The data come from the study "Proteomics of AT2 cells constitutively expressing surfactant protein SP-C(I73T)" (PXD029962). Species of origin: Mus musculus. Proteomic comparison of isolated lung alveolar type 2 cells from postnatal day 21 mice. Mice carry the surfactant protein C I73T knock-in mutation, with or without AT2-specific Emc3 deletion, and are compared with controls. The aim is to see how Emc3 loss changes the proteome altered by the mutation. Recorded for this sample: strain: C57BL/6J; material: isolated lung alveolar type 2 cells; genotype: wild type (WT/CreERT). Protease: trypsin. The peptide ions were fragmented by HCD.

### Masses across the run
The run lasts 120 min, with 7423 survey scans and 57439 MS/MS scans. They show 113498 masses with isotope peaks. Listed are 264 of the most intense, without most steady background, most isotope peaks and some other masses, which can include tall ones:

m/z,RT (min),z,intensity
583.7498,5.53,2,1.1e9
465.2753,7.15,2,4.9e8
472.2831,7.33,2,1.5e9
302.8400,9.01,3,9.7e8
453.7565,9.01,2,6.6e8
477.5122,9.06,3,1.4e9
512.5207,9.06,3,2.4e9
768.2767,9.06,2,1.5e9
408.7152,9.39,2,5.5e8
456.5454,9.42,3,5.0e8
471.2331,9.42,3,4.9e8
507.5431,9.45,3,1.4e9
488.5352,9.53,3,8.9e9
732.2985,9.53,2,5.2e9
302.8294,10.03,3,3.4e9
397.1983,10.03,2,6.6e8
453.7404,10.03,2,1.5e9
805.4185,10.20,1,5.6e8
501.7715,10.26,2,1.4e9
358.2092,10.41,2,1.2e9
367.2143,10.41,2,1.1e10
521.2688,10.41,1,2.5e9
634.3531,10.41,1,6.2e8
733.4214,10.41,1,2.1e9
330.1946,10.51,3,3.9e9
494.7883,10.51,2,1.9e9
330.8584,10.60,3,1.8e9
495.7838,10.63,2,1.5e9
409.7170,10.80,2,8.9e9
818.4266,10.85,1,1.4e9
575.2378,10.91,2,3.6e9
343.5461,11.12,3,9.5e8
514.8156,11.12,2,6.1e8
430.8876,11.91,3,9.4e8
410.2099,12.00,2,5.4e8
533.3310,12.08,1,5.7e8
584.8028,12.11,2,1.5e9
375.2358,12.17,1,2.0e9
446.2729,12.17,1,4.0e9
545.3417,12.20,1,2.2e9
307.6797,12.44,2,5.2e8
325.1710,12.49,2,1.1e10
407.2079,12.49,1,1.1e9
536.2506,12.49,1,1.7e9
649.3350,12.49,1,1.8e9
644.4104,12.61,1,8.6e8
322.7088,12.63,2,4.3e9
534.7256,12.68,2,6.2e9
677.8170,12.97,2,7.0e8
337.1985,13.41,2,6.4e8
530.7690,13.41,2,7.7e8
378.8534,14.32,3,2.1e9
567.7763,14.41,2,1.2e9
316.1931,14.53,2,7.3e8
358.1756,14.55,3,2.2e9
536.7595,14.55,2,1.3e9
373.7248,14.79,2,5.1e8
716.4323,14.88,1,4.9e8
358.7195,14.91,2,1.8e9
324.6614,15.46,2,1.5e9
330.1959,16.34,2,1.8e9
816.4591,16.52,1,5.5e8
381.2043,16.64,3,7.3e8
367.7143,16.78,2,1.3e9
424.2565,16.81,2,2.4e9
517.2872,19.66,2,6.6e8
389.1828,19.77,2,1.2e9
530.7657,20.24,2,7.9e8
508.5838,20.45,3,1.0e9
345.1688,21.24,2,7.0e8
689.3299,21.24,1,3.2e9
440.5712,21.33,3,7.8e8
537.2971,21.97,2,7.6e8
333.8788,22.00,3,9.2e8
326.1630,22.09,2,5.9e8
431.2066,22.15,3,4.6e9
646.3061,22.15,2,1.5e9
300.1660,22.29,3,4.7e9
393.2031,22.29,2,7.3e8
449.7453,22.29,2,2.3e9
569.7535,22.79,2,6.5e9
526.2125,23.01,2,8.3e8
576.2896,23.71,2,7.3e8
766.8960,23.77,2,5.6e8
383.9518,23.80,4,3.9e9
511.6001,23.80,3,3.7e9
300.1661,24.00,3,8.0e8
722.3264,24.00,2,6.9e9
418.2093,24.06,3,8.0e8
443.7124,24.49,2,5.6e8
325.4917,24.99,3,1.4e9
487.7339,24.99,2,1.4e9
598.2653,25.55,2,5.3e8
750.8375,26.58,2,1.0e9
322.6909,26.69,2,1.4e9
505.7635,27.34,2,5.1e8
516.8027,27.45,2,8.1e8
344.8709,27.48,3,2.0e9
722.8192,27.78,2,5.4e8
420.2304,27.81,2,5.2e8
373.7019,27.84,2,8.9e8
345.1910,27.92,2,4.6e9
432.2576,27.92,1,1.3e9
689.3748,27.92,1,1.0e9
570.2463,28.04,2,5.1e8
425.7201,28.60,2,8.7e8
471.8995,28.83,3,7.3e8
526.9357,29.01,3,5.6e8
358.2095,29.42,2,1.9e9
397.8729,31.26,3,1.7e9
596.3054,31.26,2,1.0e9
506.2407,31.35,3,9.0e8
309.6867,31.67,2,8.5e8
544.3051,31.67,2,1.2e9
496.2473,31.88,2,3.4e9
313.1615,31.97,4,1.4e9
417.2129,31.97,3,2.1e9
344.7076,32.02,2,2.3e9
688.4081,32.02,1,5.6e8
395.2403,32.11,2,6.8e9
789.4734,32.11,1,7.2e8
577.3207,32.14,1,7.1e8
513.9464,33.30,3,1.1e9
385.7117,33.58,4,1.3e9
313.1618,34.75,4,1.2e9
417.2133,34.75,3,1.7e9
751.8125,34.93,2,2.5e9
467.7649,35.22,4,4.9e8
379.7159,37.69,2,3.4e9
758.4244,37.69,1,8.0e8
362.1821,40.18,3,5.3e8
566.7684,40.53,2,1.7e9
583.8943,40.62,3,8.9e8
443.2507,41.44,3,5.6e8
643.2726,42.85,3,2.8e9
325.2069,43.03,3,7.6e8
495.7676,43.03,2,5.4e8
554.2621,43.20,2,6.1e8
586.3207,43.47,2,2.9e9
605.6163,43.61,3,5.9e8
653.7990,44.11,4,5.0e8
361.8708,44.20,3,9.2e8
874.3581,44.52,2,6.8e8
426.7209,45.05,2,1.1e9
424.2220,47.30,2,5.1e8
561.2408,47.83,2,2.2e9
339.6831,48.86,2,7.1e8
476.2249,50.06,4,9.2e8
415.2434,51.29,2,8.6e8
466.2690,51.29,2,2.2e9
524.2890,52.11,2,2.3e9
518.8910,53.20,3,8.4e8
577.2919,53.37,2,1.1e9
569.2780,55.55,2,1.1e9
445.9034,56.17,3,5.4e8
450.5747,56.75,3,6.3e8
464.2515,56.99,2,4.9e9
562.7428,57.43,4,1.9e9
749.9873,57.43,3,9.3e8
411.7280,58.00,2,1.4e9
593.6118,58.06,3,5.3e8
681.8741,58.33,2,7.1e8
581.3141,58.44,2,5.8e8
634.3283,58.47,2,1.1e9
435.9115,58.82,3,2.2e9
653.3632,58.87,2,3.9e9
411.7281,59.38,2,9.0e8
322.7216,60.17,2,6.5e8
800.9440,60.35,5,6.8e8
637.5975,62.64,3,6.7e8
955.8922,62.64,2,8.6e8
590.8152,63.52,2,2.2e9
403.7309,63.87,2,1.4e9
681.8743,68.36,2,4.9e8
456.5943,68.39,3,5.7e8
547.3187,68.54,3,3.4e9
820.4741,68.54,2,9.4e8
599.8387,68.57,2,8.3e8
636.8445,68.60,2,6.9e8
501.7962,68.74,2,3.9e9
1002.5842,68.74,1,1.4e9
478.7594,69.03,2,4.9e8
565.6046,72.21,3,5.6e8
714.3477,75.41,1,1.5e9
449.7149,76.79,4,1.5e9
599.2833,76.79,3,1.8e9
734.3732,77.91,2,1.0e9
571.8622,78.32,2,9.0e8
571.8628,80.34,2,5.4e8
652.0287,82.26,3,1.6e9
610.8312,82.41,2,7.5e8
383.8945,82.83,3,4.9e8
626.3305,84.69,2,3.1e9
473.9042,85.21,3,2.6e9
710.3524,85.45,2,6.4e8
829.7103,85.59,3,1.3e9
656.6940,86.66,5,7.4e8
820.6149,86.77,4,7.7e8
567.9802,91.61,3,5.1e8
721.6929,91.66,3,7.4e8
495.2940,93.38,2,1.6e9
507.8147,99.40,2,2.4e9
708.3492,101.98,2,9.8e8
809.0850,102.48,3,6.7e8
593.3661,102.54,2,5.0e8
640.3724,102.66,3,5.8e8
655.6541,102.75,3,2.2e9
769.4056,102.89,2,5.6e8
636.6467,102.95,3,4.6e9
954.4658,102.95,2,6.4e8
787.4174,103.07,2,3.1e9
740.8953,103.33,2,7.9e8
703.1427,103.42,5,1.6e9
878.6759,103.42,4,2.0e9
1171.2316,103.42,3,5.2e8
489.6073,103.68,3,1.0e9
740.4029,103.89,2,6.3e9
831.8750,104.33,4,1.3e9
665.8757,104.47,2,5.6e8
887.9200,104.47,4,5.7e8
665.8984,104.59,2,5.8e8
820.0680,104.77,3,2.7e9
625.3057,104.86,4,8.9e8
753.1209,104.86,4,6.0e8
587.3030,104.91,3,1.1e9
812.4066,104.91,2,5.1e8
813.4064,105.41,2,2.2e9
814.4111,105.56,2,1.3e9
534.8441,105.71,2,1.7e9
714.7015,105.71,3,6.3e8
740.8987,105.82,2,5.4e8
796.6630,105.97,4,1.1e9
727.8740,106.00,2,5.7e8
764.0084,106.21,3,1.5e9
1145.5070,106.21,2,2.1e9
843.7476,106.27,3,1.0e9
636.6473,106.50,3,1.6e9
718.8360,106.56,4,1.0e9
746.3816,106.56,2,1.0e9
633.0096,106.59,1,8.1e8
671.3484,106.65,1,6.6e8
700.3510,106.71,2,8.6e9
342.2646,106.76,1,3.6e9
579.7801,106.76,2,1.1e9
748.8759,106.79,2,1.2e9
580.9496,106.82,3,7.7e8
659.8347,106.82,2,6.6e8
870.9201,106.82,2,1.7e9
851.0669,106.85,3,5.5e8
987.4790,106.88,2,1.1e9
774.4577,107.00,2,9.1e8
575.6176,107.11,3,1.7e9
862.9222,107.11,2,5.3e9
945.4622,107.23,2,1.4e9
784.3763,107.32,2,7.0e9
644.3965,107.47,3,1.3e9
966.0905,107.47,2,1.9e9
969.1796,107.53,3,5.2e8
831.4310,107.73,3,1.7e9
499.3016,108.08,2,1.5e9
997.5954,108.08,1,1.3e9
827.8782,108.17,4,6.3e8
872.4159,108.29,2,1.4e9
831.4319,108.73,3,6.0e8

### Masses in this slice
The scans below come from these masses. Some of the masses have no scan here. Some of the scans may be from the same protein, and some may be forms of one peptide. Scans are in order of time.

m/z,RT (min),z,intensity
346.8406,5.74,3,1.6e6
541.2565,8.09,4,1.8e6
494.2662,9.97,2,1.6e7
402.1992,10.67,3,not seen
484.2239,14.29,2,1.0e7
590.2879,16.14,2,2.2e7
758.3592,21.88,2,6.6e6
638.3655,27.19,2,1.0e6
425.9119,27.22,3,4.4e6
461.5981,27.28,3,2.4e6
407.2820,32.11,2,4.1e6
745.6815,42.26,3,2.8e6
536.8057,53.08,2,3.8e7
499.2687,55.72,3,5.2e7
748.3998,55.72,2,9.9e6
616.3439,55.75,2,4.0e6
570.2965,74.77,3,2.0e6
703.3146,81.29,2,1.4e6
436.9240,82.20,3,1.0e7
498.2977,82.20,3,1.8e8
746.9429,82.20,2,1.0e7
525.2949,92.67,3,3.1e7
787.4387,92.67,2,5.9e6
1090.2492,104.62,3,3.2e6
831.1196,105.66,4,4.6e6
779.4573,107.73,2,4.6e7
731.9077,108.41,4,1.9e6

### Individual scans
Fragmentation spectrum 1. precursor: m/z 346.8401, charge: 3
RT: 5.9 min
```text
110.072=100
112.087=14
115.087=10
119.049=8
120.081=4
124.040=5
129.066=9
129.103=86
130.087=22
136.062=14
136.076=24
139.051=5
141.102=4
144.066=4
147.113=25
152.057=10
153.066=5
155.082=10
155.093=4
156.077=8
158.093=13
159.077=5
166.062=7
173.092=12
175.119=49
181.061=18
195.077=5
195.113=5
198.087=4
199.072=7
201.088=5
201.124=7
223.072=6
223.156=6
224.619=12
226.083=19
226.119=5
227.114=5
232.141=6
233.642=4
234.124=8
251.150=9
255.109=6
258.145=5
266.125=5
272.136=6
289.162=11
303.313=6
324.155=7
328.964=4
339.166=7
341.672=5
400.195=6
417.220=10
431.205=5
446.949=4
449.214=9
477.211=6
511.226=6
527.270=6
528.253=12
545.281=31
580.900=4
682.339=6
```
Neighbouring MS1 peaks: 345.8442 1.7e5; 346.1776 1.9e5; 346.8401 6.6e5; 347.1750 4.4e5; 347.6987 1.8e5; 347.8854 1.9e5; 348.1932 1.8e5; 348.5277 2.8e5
Peaks accounted for: y1 +R at 175.119, y2 +N at 289.162, y3 +Q at 417.220, y4 +Q at 545.281, y5 +H at 682.339, y5^2+ at 341.672, y1-NH3 at 158.093, y2-NH3 at 272.136, y3-NH3 at 400.195, y4-H2O at 527.270, y4-NH3 at 528.253, b2-H2O at 226.083, b3-H2O at 339.166, b4-NH3 at 477.211, imm H at 110.072, imm R-NH3 at 112.087
Peptide candidates:
1. QDLHQQNR: highly likely

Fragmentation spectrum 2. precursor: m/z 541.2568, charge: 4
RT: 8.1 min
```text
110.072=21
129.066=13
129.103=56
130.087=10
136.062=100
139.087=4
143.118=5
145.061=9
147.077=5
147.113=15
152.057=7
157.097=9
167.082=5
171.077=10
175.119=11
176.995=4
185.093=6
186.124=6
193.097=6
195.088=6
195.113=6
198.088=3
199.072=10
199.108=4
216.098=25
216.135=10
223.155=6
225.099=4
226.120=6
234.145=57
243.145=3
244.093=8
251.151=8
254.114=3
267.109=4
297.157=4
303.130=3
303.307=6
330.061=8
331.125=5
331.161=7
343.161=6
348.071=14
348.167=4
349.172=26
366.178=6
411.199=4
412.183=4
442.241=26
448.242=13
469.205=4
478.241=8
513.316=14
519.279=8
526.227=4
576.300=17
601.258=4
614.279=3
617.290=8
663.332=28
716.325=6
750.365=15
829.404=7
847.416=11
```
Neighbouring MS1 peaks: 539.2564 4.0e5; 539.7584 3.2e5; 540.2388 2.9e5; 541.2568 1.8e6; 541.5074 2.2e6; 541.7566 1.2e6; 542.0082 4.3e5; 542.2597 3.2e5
Peaks accounted for: y1 +K at 147.113, y2 +S at 234.145, y3 +D at 349.172, y4 +V at 448.242, y5 +A at 519.279, y6 +G at 576.300, y7 +S at 663.332, y8 +S at 750.365, y9 +P at 847.416, b2 +TN at 216.098, y1-H2O at 129.103, y1-NH3 at 130.087, y2-H2O at 216.135, y3-H2O at 331.161, y9-H2O at 829.404, b2-H2O at 198.088, b2-NH3 at 199.072, SSGA internal at 303.130, GAVD internal at 343.161
Peptide candidates:
1. TNENKGQGKDDQPSSGAVDSK: almost certain

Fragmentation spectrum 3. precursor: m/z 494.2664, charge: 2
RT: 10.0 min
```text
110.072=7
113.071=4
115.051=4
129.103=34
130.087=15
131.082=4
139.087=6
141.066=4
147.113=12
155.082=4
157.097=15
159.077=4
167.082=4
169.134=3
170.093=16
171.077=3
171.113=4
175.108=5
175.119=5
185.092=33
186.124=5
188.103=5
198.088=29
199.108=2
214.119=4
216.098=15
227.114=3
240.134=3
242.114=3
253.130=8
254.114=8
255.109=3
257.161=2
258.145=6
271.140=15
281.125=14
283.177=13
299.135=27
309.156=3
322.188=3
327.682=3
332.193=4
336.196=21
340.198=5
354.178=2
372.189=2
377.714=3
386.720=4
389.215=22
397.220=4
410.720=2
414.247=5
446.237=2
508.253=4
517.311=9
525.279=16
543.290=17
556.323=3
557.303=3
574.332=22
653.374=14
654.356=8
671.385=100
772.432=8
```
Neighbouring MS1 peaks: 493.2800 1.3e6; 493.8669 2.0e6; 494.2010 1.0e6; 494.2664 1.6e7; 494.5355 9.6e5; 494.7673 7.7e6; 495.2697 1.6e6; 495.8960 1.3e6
Peaks accounted for: y1 +K at 147.113, y3 +GQ at 332.193, y4 +G at 389.215, y5 +K at 517.311, y6 +G at 574.332, y7 +P at 671.385, y7^2+ at 336.196, y8 +T at 772.432, y8^2+ at 386.720, b2 +GG at 115.051, b3 +T at 216.098, y1-H2O at 129.103, y1-NH3 at 130.087, y2-H2O at 257.161, y2-NH3 at 258.145, y4-NH3 at 372.189, y6-NH3 at 557.303, y7-NH3 at 654.356, y7-NH3^2+ at 327.682, y8-H2O^2+ at 377.714, b3-H2O at 198.088, b4-H2O at 299.135, a3 at 188.103, GT-CO internal at 131.082, GT-H2O internal at 141.066, PG internal at 155.082, GT internal at 159.077, TP-CO internal at 171.113, GK internal at 186.124, TP internal at 199.108, PGK internal at 283.177, PGKG internal at 340.198, PGKGG internal at 397.220, PGKGGQ internal at 525.279
Peptide candidates:
1. GGTTPGKGGQK: almost certain

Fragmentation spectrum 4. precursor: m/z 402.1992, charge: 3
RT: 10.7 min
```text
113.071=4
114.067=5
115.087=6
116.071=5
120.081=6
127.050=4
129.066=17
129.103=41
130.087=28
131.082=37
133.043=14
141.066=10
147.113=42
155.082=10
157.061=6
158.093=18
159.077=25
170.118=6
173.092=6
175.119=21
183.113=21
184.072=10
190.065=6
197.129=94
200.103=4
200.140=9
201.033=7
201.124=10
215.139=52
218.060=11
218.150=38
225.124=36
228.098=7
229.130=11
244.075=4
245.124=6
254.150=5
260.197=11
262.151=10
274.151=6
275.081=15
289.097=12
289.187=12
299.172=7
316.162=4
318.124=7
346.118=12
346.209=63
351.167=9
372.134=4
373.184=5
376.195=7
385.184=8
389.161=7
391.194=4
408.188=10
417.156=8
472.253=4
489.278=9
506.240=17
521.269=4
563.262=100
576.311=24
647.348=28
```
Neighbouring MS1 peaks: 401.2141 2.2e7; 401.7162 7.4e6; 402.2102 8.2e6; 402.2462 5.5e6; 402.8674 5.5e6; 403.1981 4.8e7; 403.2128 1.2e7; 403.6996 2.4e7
Peaks accounted for: none
Peptide candidates: none found

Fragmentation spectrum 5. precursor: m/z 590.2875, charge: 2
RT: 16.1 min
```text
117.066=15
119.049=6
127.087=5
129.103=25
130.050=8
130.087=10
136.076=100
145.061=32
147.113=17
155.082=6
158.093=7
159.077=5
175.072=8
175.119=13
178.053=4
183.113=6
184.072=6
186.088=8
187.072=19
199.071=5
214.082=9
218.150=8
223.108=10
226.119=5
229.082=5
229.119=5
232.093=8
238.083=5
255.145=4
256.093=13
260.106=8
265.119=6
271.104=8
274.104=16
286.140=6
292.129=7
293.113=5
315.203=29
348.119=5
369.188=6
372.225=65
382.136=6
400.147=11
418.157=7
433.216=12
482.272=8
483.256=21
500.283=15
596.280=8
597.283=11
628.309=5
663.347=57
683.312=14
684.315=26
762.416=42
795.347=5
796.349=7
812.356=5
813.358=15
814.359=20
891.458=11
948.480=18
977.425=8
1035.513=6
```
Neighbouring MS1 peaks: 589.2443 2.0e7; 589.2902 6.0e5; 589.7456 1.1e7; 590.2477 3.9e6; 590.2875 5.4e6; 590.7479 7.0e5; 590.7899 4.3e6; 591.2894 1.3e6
Peaks accounted for: y1 +K at 147.113, y2 +A at 218.150, y3 +P at 315.203, y4 +G at 372.225, y5 +Q at 500.283, y6 +Y at 663.347, y7 +V at 762.416, y8 +E at 891.458, y9 +G at 948.480, y10 +S at 1035.513, b2 +SG at 145.061, b3 +S at 232.093, b5 +GE at 418.157, y1-H2O at 129.103, y1-NH3 at 130.087, y5-NH3 at 483.256, b3-H2O at 214.082, b4-H2O at 271.104, b5-H2O at 400.147, a2 at 117.066, GP-CO internal at 127.087, GP internal at 155.082, QG-CO internal at 158.093, GE-CO internal at 159.077, QG internal at 186.088, GE internal at 187.072, GPA internal at 226.119, EV internal at 229.119, SGE-H2O internal at 256.093, SGE internal at 274.104, GEV internal at 286.140, YQ internal at 292.129, imm Y at 136.076
Peptide candidates:
1. SGSGEVYQGPAK: almost certain
Probably co-isolated: DSYESYGNSR, 2+, precursor 589.24. Ions: y1 at 175.119, y4 at 433.216, y5 at 596.280, y6 at 683.312, y7 at 812.356

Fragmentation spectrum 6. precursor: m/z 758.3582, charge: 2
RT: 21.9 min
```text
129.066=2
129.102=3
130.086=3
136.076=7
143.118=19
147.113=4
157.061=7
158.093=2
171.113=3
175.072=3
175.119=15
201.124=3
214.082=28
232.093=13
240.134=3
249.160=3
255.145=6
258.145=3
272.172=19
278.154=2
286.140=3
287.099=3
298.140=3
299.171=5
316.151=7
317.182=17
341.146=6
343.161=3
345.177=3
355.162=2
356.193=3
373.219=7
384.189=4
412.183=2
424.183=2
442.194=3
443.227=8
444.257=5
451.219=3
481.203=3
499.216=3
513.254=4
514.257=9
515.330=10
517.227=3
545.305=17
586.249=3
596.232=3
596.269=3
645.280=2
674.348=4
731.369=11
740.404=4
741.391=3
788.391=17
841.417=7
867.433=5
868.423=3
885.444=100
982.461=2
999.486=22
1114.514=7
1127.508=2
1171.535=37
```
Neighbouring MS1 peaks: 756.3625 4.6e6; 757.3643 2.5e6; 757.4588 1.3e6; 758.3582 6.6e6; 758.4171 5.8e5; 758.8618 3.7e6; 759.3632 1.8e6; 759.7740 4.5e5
Peaks accounted for: y1 +R at 175.119, y2 +P at 272.172, y3 +T at 373.219, y4 +A at 444.257, y5 +T at 545.305, y6 +E at 674.348, y7 +G at 731.369, y8 +G at 788.391, y9 +P at 885.444, y9^2+ at 443.227, y10 +N at 999.486, y11 +D at 1114.514, y12 +G at 1171.535, b2 +SS at 175.072, b3 +G at 232.093, b4 +I at 345.177, b6 +GD at 517.227, y1-NH3 at 158.093, y2-NH3 at 255.145, y3-NH3 at 356.193, y9-H2O at 867.433, y9-NH3 at 868.423, y10-NH3 at 982.461, b2-H2O at 157.061, b3-H2O at 214.082, b5-H2O at 384.189, b6-H2O at 499.216, a4 at 317.182, GI-CO internal at 143.118, GI internal at 171.113, SGI-H2O internal at 240.134, SGI internal at 258.145, IGD internal at 286.140, GDN internal at 287.099, PGGE internal at 341.146, GIGD internal at 343.161, PGGET internal at 442.194
Peptide candidates:
1. SSGIGDNPGGETATPR: almost certain

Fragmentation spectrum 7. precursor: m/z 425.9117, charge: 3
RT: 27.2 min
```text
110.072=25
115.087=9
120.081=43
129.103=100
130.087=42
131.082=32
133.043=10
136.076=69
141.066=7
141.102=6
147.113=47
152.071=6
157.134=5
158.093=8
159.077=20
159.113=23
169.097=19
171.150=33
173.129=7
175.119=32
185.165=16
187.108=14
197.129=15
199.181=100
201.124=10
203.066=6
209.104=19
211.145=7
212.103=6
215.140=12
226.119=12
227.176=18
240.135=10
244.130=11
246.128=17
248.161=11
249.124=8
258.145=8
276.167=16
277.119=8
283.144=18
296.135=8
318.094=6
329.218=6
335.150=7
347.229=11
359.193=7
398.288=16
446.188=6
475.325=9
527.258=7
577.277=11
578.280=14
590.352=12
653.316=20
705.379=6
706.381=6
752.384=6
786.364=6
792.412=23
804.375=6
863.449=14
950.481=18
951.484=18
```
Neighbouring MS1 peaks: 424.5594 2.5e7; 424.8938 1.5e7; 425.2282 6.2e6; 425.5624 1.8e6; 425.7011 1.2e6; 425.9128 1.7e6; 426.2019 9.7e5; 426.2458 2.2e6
Peaks accounted for: y1 +K at 147.113, y3 +TV at 347.229, y4 +K at 475.325, y5 +D at 590.352, y6 +D at 705.379, y7 +S at 792.412, y8 +A at 863.449, y9 +S at 950.481, b2 +LI at 227.176, y1-H2O at 129.103, y1-NH3 at 130.087, y3-H2O at 329.218, a2 at 199.181, VSA-H2O internal at 240.135, VSA internal at 258.145, SDD internal at 318.094, SDDK internal at 446.188, y9 isotope at 951.484
Peptide candidates:
1. LIVSASDDKTVK: almost certain

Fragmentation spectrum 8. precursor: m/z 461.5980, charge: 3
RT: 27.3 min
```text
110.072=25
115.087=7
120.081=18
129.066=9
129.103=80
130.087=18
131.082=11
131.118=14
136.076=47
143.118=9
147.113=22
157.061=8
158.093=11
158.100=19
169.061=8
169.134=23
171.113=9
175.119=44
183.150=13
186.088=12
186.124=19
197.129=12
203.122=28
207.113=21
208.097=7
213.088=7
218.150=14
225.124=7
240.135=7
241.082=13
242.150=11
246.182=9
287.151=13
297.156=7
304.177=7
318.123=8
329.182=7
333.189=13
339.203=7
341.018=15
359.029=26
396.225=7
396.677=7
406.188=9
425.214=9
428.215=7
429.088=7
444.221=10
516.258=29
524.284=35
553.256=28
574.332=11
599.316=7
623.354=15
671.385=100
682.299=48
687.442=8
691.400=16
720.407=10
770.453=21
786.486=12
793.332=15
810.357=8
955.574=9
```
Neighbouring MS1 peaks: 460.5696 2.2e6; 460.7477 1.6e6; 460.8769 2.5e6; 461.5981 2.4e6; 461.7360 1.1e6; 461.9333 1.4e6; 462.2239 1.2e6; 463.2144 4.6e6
Peaks accounted for: y1 +R at 175.119, y3 +SA at 333.189, y5 +LQ at 574.332, y6 +P at 671.385, y7 +V at 770.453, y9 +GK at 955.574, b2 +LG at 171.113, b4 +QE at 428.215, y1-NH3 at 158.093, y4-NH3 at 444.221, b8-H2O^2+ at 396.225, a2 at 143.118, LQS internal at 329.182, PLQ internal at 339.203
Peptide candidates:
1. LGQEGKVPLQSAR: almost certain
Probably co-isolated: LQEFAC(+57.02)R, 2+, precursor 462.22. Ions: b2 at 242.150, y3 at 406.188, y4 at 553.256, y5 at 682.299, y6 at 810.357

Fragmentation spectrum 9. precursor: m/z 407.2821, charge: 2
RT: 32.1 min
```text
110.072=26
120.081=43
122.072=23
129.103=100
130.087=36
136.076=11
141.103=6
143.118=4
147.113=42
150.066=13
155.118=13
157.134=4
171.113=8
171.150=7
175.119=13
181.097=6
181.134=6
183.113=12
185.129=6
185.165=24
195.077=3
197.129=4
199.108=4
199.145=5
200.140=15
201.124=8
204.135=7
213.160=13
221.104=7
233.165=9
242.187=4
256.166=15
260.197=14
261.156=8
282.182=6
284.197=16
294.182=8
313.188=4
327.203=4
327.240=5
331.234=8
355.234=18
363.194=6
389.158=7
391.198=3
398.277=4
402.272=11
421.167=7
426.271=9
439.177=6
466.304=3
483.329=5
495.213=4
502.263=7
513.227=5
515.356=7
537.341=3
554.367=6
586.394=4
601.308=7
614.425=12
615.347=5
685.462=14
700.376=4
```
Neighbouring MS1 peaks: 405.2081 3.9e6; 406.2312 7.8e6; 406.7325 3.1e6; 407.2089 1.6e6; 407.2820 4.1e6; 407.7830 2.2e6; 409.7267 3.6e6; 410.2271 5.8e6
Peaks accounted for: y1 +K at 147.113, y2 +L at 260.197, y3 +A at 331.234, y4 +A at 402.272, y5 +L at 515.356, y6 +V at 614.425, y7 +A at 685.462, b2 +KA at 200.140, b5 +VLA at 483.329, b6 +A at 554.367, y1-H2O at 129.103, y1-NH3 at 130.087, y2-H2O at 242.187, b2-NH3 at 183.113, b3-NH3 at 282.182, b5-NH3 at 466.304, b5-H2O^2+ at 233.165, b6-NH3 at 537.341, p-H2O^2+ at 398.277, LAA internal at 256.166, AVL internal at 284.197, AVLA internal at 355.234
Peptide candidates:
1. KAVLAALK: almost certain

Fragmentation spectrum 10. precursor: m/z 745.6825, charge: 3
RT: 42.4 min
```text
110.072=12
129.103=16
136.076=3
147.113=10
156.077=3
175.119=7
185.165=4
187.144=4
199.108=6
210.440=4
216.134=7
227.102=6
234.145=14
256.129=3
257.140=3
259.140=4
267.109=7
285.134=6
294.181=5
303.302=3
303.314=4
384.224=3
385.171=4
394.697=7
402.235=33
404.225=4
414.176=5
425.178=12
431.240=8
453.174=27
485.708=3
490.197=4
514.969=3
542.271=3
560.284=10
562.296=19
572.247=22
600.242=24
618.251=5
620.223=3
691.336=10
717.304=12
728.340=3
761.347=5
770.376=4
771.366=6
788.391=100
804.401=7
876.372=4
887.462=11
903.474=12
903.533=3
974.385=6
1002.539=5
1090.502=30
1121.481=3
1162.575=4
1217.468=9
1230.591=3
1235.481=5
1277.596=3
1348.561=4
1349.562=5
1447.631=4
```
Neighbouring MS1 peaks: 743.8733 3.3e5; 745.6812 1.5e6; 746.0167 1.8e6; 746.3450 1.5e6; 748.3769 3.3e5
Peaks accounted for: y1 +R at 175.119, y4 +GAT at 404.225, y6 +GT at 562.296, y7 +E at 691.336, y8 +P at 788.391, y8^2+ at 394.697, y9 +V at 887.462, b7 at 717.304, b9 +PC(+57.02) at 974.385, b12 +SSS at 1235.481, b12^2+ at 618.251, b13 +L at 1348.561, b14 +V at 1447.631, y2-NH3 at 259.140, y8-H2O at 770.376, y8-NH3 at 771.366, b12-H2O at 1217.468, TGP internal at 256.129, ETGP internal at 385.171, b13 isotope at 1349.562
Peptide candidates:
1. KGDEETGPC(+57.02)SSSLVPEGTGATR: highly likely

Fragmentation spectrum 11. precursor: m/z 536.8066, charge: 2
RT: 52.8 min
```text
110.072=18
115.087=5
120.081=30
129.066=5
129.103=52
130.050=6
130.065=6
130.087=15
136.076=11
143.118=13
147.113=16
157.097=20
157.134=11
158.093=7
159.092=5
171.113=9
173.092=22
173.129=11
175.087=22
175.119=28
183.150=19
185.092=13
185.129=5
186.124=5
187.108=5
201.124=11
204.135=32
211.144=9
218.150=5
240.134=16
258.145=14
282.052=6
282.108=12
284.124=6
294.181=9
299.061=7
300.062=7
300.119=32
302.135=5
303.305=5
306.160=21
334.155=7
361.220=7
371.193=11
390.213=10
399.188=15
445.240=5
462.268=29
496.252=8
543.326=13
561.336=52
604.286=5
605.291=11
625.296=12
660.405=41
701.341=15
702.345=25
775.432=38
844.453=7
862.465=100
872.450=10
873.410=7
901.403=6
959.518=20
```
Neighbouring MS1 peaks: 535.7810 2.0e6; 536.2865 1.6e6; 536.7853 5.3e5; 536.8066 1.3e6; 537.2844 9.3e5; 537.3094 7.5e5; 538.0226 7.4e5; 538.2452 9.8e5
Peaks accounted for: y1 +R at 175.119, y3 +SV at 361.220, y4 +T at 462.268, y5 +V at 561.336, y6 +V at 660.405, y7 +D at 775.432, y8 +S at 862.465, y9 +P at 959.518, b2 +LP at 211.144, y1-NH3 at 158.093, y4-NH3 at 445.240, y5-H2O at 543.326, y8-H2O at 844.453, a2 at 183.150, PSD-H2O internal at 282.108, SDV-H2O internal at 284.124, PSD internal at 300.119, SDV internal at 302.135, PSDV internal at 399.188
Peptide candidates:
1. LPSDVVTSVR: almost certain

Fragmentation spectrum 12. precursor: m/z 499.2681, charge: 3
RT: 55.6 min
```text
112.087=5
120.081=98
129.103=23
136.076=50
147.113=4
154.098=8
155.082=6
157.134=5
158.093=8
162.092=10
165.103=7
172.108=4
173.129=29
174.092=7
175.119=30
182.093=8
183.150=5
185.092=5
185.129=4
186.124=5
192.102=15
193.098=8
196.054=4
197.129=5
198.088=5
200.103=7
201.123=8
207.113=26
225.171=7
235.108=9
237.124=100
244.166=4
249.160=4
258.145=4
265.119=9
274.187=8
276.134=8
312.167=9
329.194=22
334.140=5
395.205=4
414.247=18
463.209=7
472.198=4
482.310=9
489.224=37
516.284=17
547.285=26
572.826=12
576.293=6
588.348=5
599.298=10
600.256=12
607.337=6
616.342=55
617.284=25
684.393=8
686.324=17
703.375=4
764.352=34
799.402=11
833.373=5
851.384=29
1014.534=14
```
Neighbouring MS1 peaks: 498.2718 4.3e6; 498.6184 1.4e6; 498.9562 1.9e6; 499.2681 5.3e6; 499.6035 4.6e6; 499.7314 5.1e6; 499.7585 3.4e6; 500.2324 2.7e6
Peaks accounted for: y1 +R at 175.119, y5 at 547.285, y10^2+ at 516.284, y11^2+ +L at 572.826, y12^2+ +S at 616.342, b2 +TY at 265.119, y1-NH3 at 158.093, y10-NH3 at 1014.534, y12-H2O^2+ at 607.337, b3-H2O at 334.140, a2 at 237.124, SLG internal at 258.145, imm R-NH3 at 112.087, imm Y at 136.076
Peptide candidates:
1. TYSLGSALRPSTSR: highly likely

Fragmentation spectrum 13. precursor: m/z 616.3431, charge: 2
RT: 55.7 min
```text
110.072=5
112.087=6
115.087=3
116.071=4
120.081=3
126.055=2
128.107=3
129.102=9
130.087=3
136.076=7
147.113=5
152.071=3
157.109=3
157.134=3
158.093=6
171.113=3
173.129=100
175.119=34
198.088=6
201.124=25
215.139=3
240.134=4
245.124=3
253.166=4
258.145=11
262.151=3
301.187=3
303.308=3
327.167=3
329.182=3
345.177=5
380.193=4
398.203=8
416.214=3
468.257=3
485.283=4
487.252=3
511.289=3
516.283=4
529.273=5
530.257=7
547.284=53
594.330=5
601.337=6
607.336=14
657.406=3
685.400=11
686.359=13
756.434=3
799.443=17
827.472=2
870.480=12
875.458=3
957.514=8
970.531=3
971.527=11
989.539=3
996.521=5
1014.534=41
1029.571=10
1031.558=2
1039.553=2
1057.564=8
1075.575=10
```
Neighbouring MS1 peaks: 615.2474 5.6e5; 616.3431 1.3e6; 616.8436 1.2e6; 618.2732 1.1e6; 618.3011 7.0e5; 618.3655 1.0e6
Compared with scan 12, this peptide measures about 264.11 Da lighter. The two peak together, so the shorter may have broken off the longer in the ion source. Shared peaks include that scan's y1, y5 and y10^2+.
Peaks accounted for: y1 +R at 175.119, y2 +S at 262.151, y5 +PST at 547.284, y10 at 1031.558, y10^2+ at 516.283, b2 +SL at 201.124, b3 +G at 258.145, b4 +S at 345.177, b5 +A at 416.214, b7 +LR at 685.400, b10 +PST at 970.531, b11 +S at 1057.564, y1-H2O at 157.109, y1-NH3 at 158.093, y2-NH3 at 245.124, y5-H2O at 529.273, y5-NH3 at 530.257, y6-NH3 at 686.359, y7-NH3 at 799.443, y8-NH3 at 870.480, y9-NH3 at 957.514, y10-NH3 at 1014.534, b3-H2O at 240.134, b4-H2O at 327.167, b5-H2O at 398.203, b6-H2O at 511.289, b11-H2O at 1039.553, a2 at 173.129, a7 at 657.406, a11 at 1029.571, p-H2O^2+ at 607.336, LG internal at 171.113, LGSA internal at 329.182, imm R-NH3 at 112.087
Peptide candidates:
1. SLGSALRPSTSR: almost certain

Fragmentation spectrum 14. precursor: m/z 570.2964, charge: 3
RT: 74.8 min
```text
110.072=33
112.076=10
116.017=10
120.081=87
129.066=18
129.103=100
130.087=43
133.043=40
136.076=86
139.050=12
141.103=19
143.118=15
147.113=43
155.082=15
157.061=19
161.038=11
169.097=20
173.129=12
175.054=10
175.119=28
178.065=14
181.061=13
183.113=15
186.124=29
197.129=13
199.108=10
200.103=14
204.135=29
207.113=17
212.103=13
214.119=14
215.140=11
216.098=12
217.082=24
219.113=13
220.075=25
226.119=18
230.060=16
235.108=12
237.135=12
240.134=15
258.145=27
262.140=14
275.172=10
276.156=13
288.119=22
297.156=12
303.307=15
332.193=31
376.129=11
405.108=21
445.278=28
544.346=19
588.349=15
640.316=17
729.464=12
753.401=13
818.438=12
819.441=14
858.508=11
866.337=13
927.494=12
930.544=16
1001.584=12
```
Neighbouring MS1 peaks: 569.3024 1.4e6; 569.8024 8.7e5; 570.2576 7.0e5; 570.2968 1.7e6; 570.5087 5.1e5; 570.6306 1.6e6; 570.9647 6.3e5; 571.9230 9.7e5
Peaks accounted for: y1 +K at 147.113, y2 +G at 204.135, y3 +A at 275.172, y4 +G at 332.193, y5 +I at 445.278, y6 +V at 544.346, y7 +K(+57.02) at 729.464, y8 +E at 858.508, b3 +C(+57.02)SQ at 376.129, y1-H2O at 129.103, y1-NH3 at 130.087, y2-H2O at 186.124, y3-NH3 at 258.145, b2-H2O at 230.060, a1 at 133.043, a2 at 220.075, imm Y at 136.076
Peptide candidates:
1. C(+57.02)SQAVYAAEK(+57.02)VIGAGK: more likely than not

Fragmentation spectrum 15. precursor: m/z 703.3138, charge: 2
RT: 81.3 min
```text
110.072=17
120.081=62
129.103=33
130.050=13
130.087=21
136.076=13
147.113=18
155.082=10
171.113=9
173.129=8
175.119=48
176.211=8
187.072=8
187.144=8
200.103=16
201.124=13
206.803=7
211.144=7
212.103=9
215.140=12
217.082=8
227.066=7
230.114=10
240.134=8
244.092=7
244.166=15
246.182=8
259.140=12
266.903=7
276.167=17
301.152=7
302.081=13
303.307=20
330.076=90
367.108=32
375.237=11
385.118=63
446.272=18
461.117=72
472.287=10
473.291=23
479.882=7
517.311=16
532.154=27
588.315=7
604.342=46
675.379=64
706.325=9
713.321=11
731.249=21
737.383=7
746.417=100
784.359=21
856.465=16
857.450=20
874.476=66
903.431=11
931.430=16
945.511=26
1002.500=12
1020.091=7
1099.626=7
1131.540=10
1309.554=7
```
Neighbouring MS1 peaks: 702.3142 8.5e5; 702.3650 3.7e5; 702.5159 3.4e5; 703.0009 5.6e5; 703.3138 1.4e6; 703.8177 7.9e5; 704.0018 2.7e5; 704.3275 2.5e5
Peaks accounted for: y1 +R at 175.119, y2 +T at 276.167, y3 +V at 375.237, y4 +A at 446.272, y5 +A at 517.311, y6 +S at 604.342, y7 +A at 675.379, y8 +A at 746.417, y9 +Q at 874.476, y10 +A at 945.511, b3 +C(+39.99)GE at 330.076, b4 +M at 461.117, b5 +A at 532.154, b7 +QA at 731.249, y2-NH3 at 259.140, y9-H2O at 856.465, y9-NH3 at 857.450, a3 at 302.081, AV internal at 171.113, VT-CO internal at 173.129, GE internal at 187.072, AQ internal at 200.103, VT internal at 201.124, AAS-H2O internal at 212.103, AAS internal at 230.114, AASA internal at 301.152
Peptide candidates:
1. C(+39.99)GEMAQAASAAVTR: more likely than not

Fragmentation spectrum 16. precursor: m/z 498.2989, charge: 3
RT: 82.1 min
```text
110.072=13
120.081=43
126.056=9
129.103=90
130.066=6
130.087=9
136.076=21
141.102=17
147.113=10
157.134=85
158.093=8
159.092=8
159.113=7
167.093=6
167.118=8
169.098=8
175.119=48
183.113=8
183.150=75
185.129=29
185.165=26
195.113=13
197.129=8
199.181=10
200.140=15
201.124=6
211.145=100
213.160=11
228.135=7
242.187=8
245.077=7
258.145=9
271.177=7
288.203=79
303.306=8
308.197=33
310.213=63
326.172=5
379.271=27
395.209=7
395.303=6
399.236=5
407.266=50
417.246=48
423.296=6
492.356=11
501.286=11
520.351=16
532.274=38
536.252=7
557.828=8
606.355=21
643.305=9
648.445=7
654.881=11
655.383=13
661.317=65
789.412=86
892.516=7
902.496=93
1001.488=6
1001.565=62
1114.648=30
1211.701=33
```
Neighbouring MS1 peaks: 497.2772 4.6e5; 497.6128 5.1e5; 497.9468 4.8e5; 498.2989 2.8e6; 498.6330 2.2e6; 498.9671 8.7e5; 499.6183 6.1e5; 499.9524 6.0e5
Peaks accounted for: y1 +R at 175.119, y2 +I at 288.203, y3 +E at 417.246, y4 +D at 532.274, y5 +E at 661.317, y6 +K at 789.412, y6^2+ at 395.209, y7 +I at 902.496, y8 +V at 1001.565, y8^2+ at 501.286, y9 +L at 1114.648, y9^2+ at 557.828, y10 +P at 1211.701, y10^2+ at 606.355, y11^2+ +P at 654.881, b2 +LA at 185.129, y1-NH3 at 158.093, y2-NH3 at 271.177, y3-H2O at 399.236, y5-H2O at 643.305, b2-H2O at 167.118, a2 at 157.134, AP-CO internal at 141.102, AP internal at 169.098, PL-CO internal at 183.150, LV-CO internal at 185.165, PP internal at 195.113, PL internal at 211.145, LV internal at 213.160, IK internal at 242.187, ED internal at 245.077, KE internal at 258.145, PPL internal at 308.197, PLV internal at 310.213, PPLV internal at 407.266, PLVI internal at 423.296, PPLVI internal at 520.351, PPLVIK internal at 648.445, y11^2+ isotope at 655.383
Peptide candidates:
1. LAPPLVIKEDEIR: almost certain

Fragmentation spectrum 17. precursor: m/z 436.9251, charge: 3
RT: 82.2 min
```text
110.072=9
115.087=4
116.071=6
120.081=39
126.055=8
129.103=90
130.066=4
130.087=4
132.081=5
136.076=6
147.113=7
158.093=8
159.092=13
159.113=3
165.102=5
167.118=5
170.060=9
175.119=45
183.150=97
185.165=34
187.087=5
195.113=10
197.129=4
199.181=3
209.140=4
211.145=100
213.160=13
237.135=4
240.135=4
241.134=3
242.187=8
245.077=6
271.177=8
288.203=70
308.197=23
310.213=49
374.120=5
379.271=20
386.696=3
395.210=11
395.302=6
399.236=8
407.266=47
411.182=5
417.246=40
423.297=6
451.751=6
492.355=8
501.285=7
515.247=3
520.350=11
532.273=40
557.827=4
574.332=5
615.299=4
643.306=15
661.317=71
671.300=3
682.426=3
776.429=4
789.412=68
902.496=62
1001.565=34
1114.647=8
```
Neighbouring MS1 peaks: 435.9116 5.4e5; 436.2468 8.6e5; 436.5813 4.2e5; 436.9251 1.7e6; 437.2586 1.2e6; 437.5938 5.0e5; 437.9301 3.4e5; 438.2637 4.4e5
Relative to scan 16, this peptide measures about 184.12 Da lighter. The two peak together, so the shorter may have broken off the longer in the ion source. Recurring here: that scan's y5, y6, y6^2+, y7, y8, y8^2+, y9 and y9^2+.
Peaks accounted for: y1 +R at 175.119, y2 +I at 288.203, y3 +E at 417.246, y4 +D at 532.273, y5 +E at 661.317, y6 +K at 789.412, y6^2+ at 395.210, y7 +I at 902.496, y7^2+ at 451.751, y8 +V at 1001.565, y8^2+ at 501.285, y9 +L at 1114.647, y9^2+ at 557.827, b2 +PP at 195.113, b3 +L at 308.197, b4 +V at 407.266, b5 +I at 520.350, y1-NH3 at 158.093, y2-NH3 at 271.177, y3-H2O at 399.236, y4-NH3 at 515.247, y5-H2O at 643.306, y6-NH3^2+ at 386.696, a2 at 167.118, a4 at 379.271, a5 at 492.355, PL-CO internal at 183.150, LV-CO internal at 185.165, PL internal at 211.145, LV internal at 213.160, IK internal at 242.187, ED internal at 245.077, PLV internal at 310.213, EDE internal at 374.120, PLVI internal at 423.297
Peptide candidates:
1. PPLVIKEDEIR: almost certain

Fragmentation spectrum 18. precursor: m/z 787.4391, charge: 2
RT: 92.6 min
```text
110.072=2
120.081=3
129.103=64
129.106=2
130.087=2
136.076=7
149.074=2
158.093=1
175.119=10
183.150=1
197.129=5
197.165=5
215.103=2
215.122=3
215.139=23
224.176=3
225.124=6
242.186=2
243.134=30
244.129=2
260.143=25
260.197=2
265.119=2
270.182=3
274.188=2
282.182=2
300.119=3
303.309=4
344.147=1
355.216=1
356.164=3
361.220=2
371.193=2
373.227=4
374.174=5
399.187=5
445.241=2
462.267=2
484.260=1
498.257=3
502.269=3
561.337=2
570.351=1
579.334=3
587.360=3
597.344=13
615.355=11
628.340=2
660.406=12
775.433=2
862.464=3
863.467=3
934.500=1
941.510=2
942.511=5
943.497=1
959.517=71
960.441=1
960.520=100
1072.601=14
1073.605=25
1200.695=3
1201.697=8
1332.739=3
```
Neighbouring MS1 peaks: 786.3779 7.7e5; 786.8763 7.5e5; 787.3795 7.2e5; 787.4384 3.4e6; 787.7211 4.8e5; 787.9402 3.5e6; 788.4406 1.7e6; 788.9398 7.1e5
Against scan 11, the neutral mass is about 501.27 Da heavier. The peaks in common include scan 11's y1, y3, y4, y5, y6, y7, y8 and y9.
Peaks accounted for: y1 +R at 175.119, y2 +V at 274.188, y3 +S at 361.220, y4 +T at 462.267, y5 +V at 561.337, y6 +V at 660.406, y7 +D at 775.433, y8 +S at 862.464, y9 +P at 959.517, y10 +L at 1072.601, y11 +K at 1200.695, b2 +EL at 243.134, b3 +M at 374.174, b4 +K at 502.269, b5 +L at 615.355, y1-NH3 at 158.093, y4-NH3 at 445.241, y9-H2O at 941.510, b2-H2O at 225.124, b3-H2O at 356.164, b4-H2O at 484.260, b5-H2O at 597.344, a2 at 215.139, a5 at 587.360, DV internal at 215.103, KL internal at 242.186, MK internal at 260.143, PSD internal at 300.119, LMK internal at 373.227, PSDV internal at 399.187, PSDVV internal at 498.257
Peptide candidates:
1. ELMKLPSDVVTSVR: almost certain

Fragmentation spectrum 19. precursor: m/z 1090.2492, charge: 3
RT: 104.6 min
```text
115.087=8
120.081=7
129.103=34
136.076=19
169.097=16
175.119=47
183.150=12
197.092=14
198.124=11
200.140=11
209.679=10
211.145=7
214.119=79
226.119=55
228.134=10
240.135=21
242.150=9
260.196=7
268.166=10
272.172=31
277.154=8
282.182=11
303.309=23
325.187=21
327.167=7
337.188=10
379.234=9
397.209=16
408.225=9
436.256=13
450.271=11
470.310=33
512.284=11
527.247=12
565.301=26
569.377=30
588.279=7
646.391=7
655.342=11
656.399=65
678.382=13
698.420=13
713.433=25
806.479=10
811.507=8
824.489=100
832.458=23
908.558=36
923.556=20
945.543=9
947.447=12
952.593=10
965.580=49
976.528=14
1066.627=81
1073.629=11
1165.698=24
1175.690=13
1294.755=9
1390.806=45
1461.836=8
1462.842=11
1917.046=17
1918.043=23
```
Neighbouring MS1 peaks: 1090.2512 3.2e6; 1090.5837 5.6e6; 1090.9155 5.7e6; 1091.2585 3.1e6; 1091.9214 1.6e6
Peaks accounted for: y1 +R at 175.119, y4 +PVV at 470.310, y5 +V at 569.377, y6 +E at 698.420, y7 +I at 811.507, y8 +P at 908.558, y9 +G at 965.580, y10 +T at 1066.627, y11 +V at 1165.698, y13 +PQ at 1390.806, y14 +A at 1461.836, y18 at 1917.046, b2 +VN at 214.119, b6 at 512.284, b2-NH3 at 197.092, IGG internal at 228.134, GPI internal at 268.166, PQV internal at 325.187, PQT internal at 327.167, GPIE internal at 397.209, SYIY internal at 527.247, imm Y at 136.076, y14 isotope at 1462.842, y18 isotope at 1918.043
Peptide candidates:
1. VNIGGAGSYIYEKPQTEAPQVTGPIEVPVVR: highly likely

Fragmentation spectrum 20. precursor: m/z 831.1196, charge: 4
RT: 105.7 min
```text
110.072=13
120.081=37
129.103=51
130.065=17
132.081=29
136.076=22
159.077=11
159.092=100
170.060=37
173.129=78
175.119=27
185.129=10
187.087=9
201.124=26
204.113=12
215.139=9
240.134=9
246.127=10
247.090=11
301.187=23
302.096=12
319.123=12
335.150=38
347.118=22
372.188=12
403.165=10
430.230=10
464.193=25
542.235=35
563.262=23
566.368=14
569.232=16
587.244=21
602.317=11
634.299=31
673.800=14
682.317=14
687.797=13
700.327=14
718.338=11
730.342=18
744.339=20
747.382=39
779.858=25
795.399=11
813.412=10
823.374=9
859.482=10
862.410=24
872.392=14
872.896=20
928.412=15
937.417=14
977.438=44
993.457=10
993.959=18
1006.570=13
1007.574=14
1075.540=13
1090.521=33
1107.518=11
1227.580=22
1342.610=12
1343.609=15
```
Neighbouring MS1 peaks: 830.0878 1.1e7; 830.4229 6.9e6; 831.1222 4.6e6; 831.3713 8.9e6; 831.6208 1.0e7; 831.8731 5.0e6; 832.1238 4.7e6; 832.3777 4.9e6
Peaks accounted for: y1 +R at 175.119, y2 +C(+57.02) at 335.150, y3 +E at 464.193, y4 +V at 563.262, y5 +A at 634.299, y6 +L at 747.382, y7 +D at 862.410, y8 +D at 977.438, y9 +L at 1090.521, y10 +H at 1227.580, y11 +D at 1342.610, y14^2+ +C(+57.02)LQ at 872.392, y16^2+ +LE at 993.457, b2 +WC(+57.02) at 347.118, a2 at 319.123, LEC(+57.02) internal at 403.165, imm H at 110.072, imm W at 159.092, y14^2+ isotope at 872.896, y16^2+ isotope at 993.959, y11 isotope at 1343.609
Peptide candidates:
1. WC(+57.02)SEKTETGQELEC(+57.02)LQDHLDDLAVEC(+57.02)R: almost certain

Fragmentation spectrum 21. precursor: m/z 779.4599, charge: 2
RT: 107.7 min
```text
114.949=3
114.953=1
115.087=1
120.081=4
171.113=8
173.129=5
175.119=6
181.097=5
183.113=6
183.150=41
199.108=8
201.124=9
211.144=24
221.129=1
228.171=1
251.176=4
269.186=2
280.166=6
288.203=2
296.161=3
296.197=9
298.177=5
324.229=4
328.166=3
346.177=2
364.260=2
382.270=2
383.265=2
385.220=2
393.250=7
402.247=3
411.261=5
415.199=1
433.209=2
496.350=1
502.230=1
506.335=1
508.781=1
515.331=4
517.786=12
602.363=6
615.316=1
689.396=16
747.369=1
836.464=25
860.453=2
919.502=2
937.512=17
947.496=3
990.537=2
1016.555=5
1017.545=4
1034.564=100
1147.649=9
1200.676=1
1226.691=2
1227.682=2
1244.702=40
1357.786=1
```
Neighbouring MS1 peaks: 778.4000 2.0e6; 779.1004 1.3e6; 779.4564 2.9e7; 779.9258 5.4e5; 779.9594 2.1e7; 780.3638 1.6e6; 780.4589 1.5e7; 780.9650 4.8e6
Peaks accounted for: y1 +R at 175.119, y2 +L at 288.203, y3 +N at 402.247, y4 +L at 515.331, y5 +S at 602.363, y6 +S at 689.396, y7 +F at 836.464, y8 +T at 937.512, y9 +P at 1034.564, y9^2+ at 517.786, y10 +L at 1147.649, y11 +P at 1244.702, y12 +L at 1357.786, b2 +IS at 201.124, b4 +LP at 411.261, y3-NH3 at 385.220, y8-H2O at 919.502, y9-H2O at 1016.555, y9-NH3 at 1017.545, y9-H2O^2+ at 508.781, y11-H2O at 1226.691, y11-NH3 at 1227.682, b2-H2O at 183.113, b3-H2O at 296.197, b4-H2O at 393.250, b5-H2O at 506.335, a2 at 173.129, a4 at 383.265, PT-CO internal at 171.113, PT-H2O internal at 181.097, LP-CO internal at 183.150, PT internal at 199.108, LP internal at 211.144, SLP-H2O internal at 280.166, SLP internal at 298.177, LPL internal at 324.229, PTF-H2O internal at 328.166, PTF internal at 346.177, PTFS internal at 433.209, imm F at 120.081
Peptide candidates:
1. ISLPLPTFSSLNLR: almost certain

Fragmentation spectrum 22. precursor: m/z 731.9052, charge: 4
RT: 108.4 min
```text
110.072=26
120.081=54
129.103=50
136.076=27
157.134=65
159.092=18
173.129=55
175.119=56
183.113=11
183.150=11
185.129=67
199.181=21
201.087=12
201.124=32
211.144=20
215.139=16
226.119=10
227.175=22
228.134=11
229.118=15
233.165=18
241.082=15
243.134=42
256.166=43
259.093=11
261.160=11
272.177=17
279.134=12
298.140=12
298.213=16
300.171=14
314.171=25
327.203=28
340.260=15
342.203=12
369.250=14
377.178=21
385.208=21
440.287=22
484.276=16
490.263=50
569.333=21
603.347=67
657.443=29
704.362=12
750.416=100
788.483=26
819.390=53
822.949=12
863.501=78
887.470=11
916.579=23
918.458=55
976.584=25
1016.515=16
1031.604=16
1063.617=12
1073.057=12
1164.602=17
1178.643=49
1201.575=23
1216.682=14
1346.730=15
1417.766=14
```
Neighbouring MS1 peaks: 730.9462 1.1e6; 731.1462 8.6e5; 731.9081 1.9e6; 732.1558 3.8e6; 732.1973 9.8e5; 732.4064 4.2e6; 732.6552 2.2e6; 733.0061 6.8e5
Peaks accounted for: y6 at 657.443, y7 +M at 788.483, y8 +K at 916.579, y9 +D at 1031.604, y11 +NA at 1216.682, b2 +IA at 185.129, b3 +I at 298.213, b4 +A at 369.250, b5 +A at 440.287, y1-H2O at 129.103, a2 at 157.134
Peptide candidates:
1. IAIAALEVLEEENLAENADKMGAILRK: highly likely

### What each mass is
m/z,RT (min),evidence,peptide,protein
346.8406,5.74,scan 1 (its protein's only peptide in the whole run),QDLHQQNR,Emp2 (rests on one peptide)
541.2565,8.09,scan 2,TNENKGQGKDDQPSSGAVDSK,Arhgap18
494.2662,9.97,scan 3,GGTTPGKGGQK,Suclg1
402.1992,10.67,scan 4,unknown,-
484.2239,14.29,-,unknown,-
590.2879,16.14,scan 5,SGSGEVYQGPAK,Hsd17b4
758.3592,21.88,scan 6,SSGIGDNPGGETATPR,Lrba
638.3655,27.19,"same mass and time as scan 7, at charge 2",LIVSASDDKTVK,Poc1a
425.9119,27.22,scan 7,LIVSASDDKTVK,Poc1a
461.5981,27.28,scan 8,LGQEGKVPLQSAR,P3h1
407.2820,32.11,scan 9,KAVLAALK,Vars1
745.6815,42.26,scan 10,KGDEETGPC(+57.02)SSSLVPEGTGATR,Lrba
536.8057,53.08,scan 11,LPSDVVTSVR,Oat
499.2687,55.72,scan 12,TYSLGSALRPSTSR,Vim
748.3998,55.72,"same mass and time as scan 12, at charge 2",TYSLGSALRPSTSR,Vim
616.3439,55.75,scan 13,SLGSALRPSTSR,Vim
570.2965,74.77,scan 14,C(+57.02)SQAVYAAEK(+57.02)VIGAGK (uncertain),"Csrp1, if the peptide is right"
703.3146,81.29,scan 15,C(+39.99)GEMAQAASAAVTR (uncertain),"Vars1, if the peptide is right"
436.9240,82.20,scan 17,PPLVIKEDEIR,Oat
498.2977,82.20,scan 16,LAPPLVIKEDEIR,Oat
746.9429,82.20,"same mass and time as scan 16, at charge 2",LAPPLVIKEDEIR,Oat
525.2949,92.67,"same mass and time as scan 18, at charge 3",ELMKLPSDVVTSVR,Oat
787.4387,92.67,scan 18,ELMKLPSDVVTSVR,Oat
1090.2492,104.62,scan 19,VNIGGAGSYIYEKPQTEAPQVTGPIEVPVVR,Crip2
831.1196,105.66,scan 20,WC(+57.02)SEKTETGQELEC(+57.02)LQDHLDDLAVEC(+57.02)R,Glg1
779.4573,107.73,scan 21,ISLPLPTFSSLNLR,Vim
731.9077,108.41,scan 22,IAIAALEVLEEENLAENADKMGAILRK,Oat

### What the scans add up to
- Scans 6 and 10: 2 peptides of Lipopolysaccharide-responsive and beige-like anchor protein (Lrba, Q9ESE1). These scans cover residues 942-963 and 2668-2683 of its 2856 residues.
- Scans 11, 16, 17, 18 and 22: 5 peptides of Ornithine aminotransferase, mitochondrial (Oat, P29758). These scans cover residues 332-372 and 414-426 of its 439 residues.
- Scans 12, 13 and 21: 3 peptides of Vimentin (Vim, P20152). These scans cover residues 37-50 and 411-424 of its 466 residues.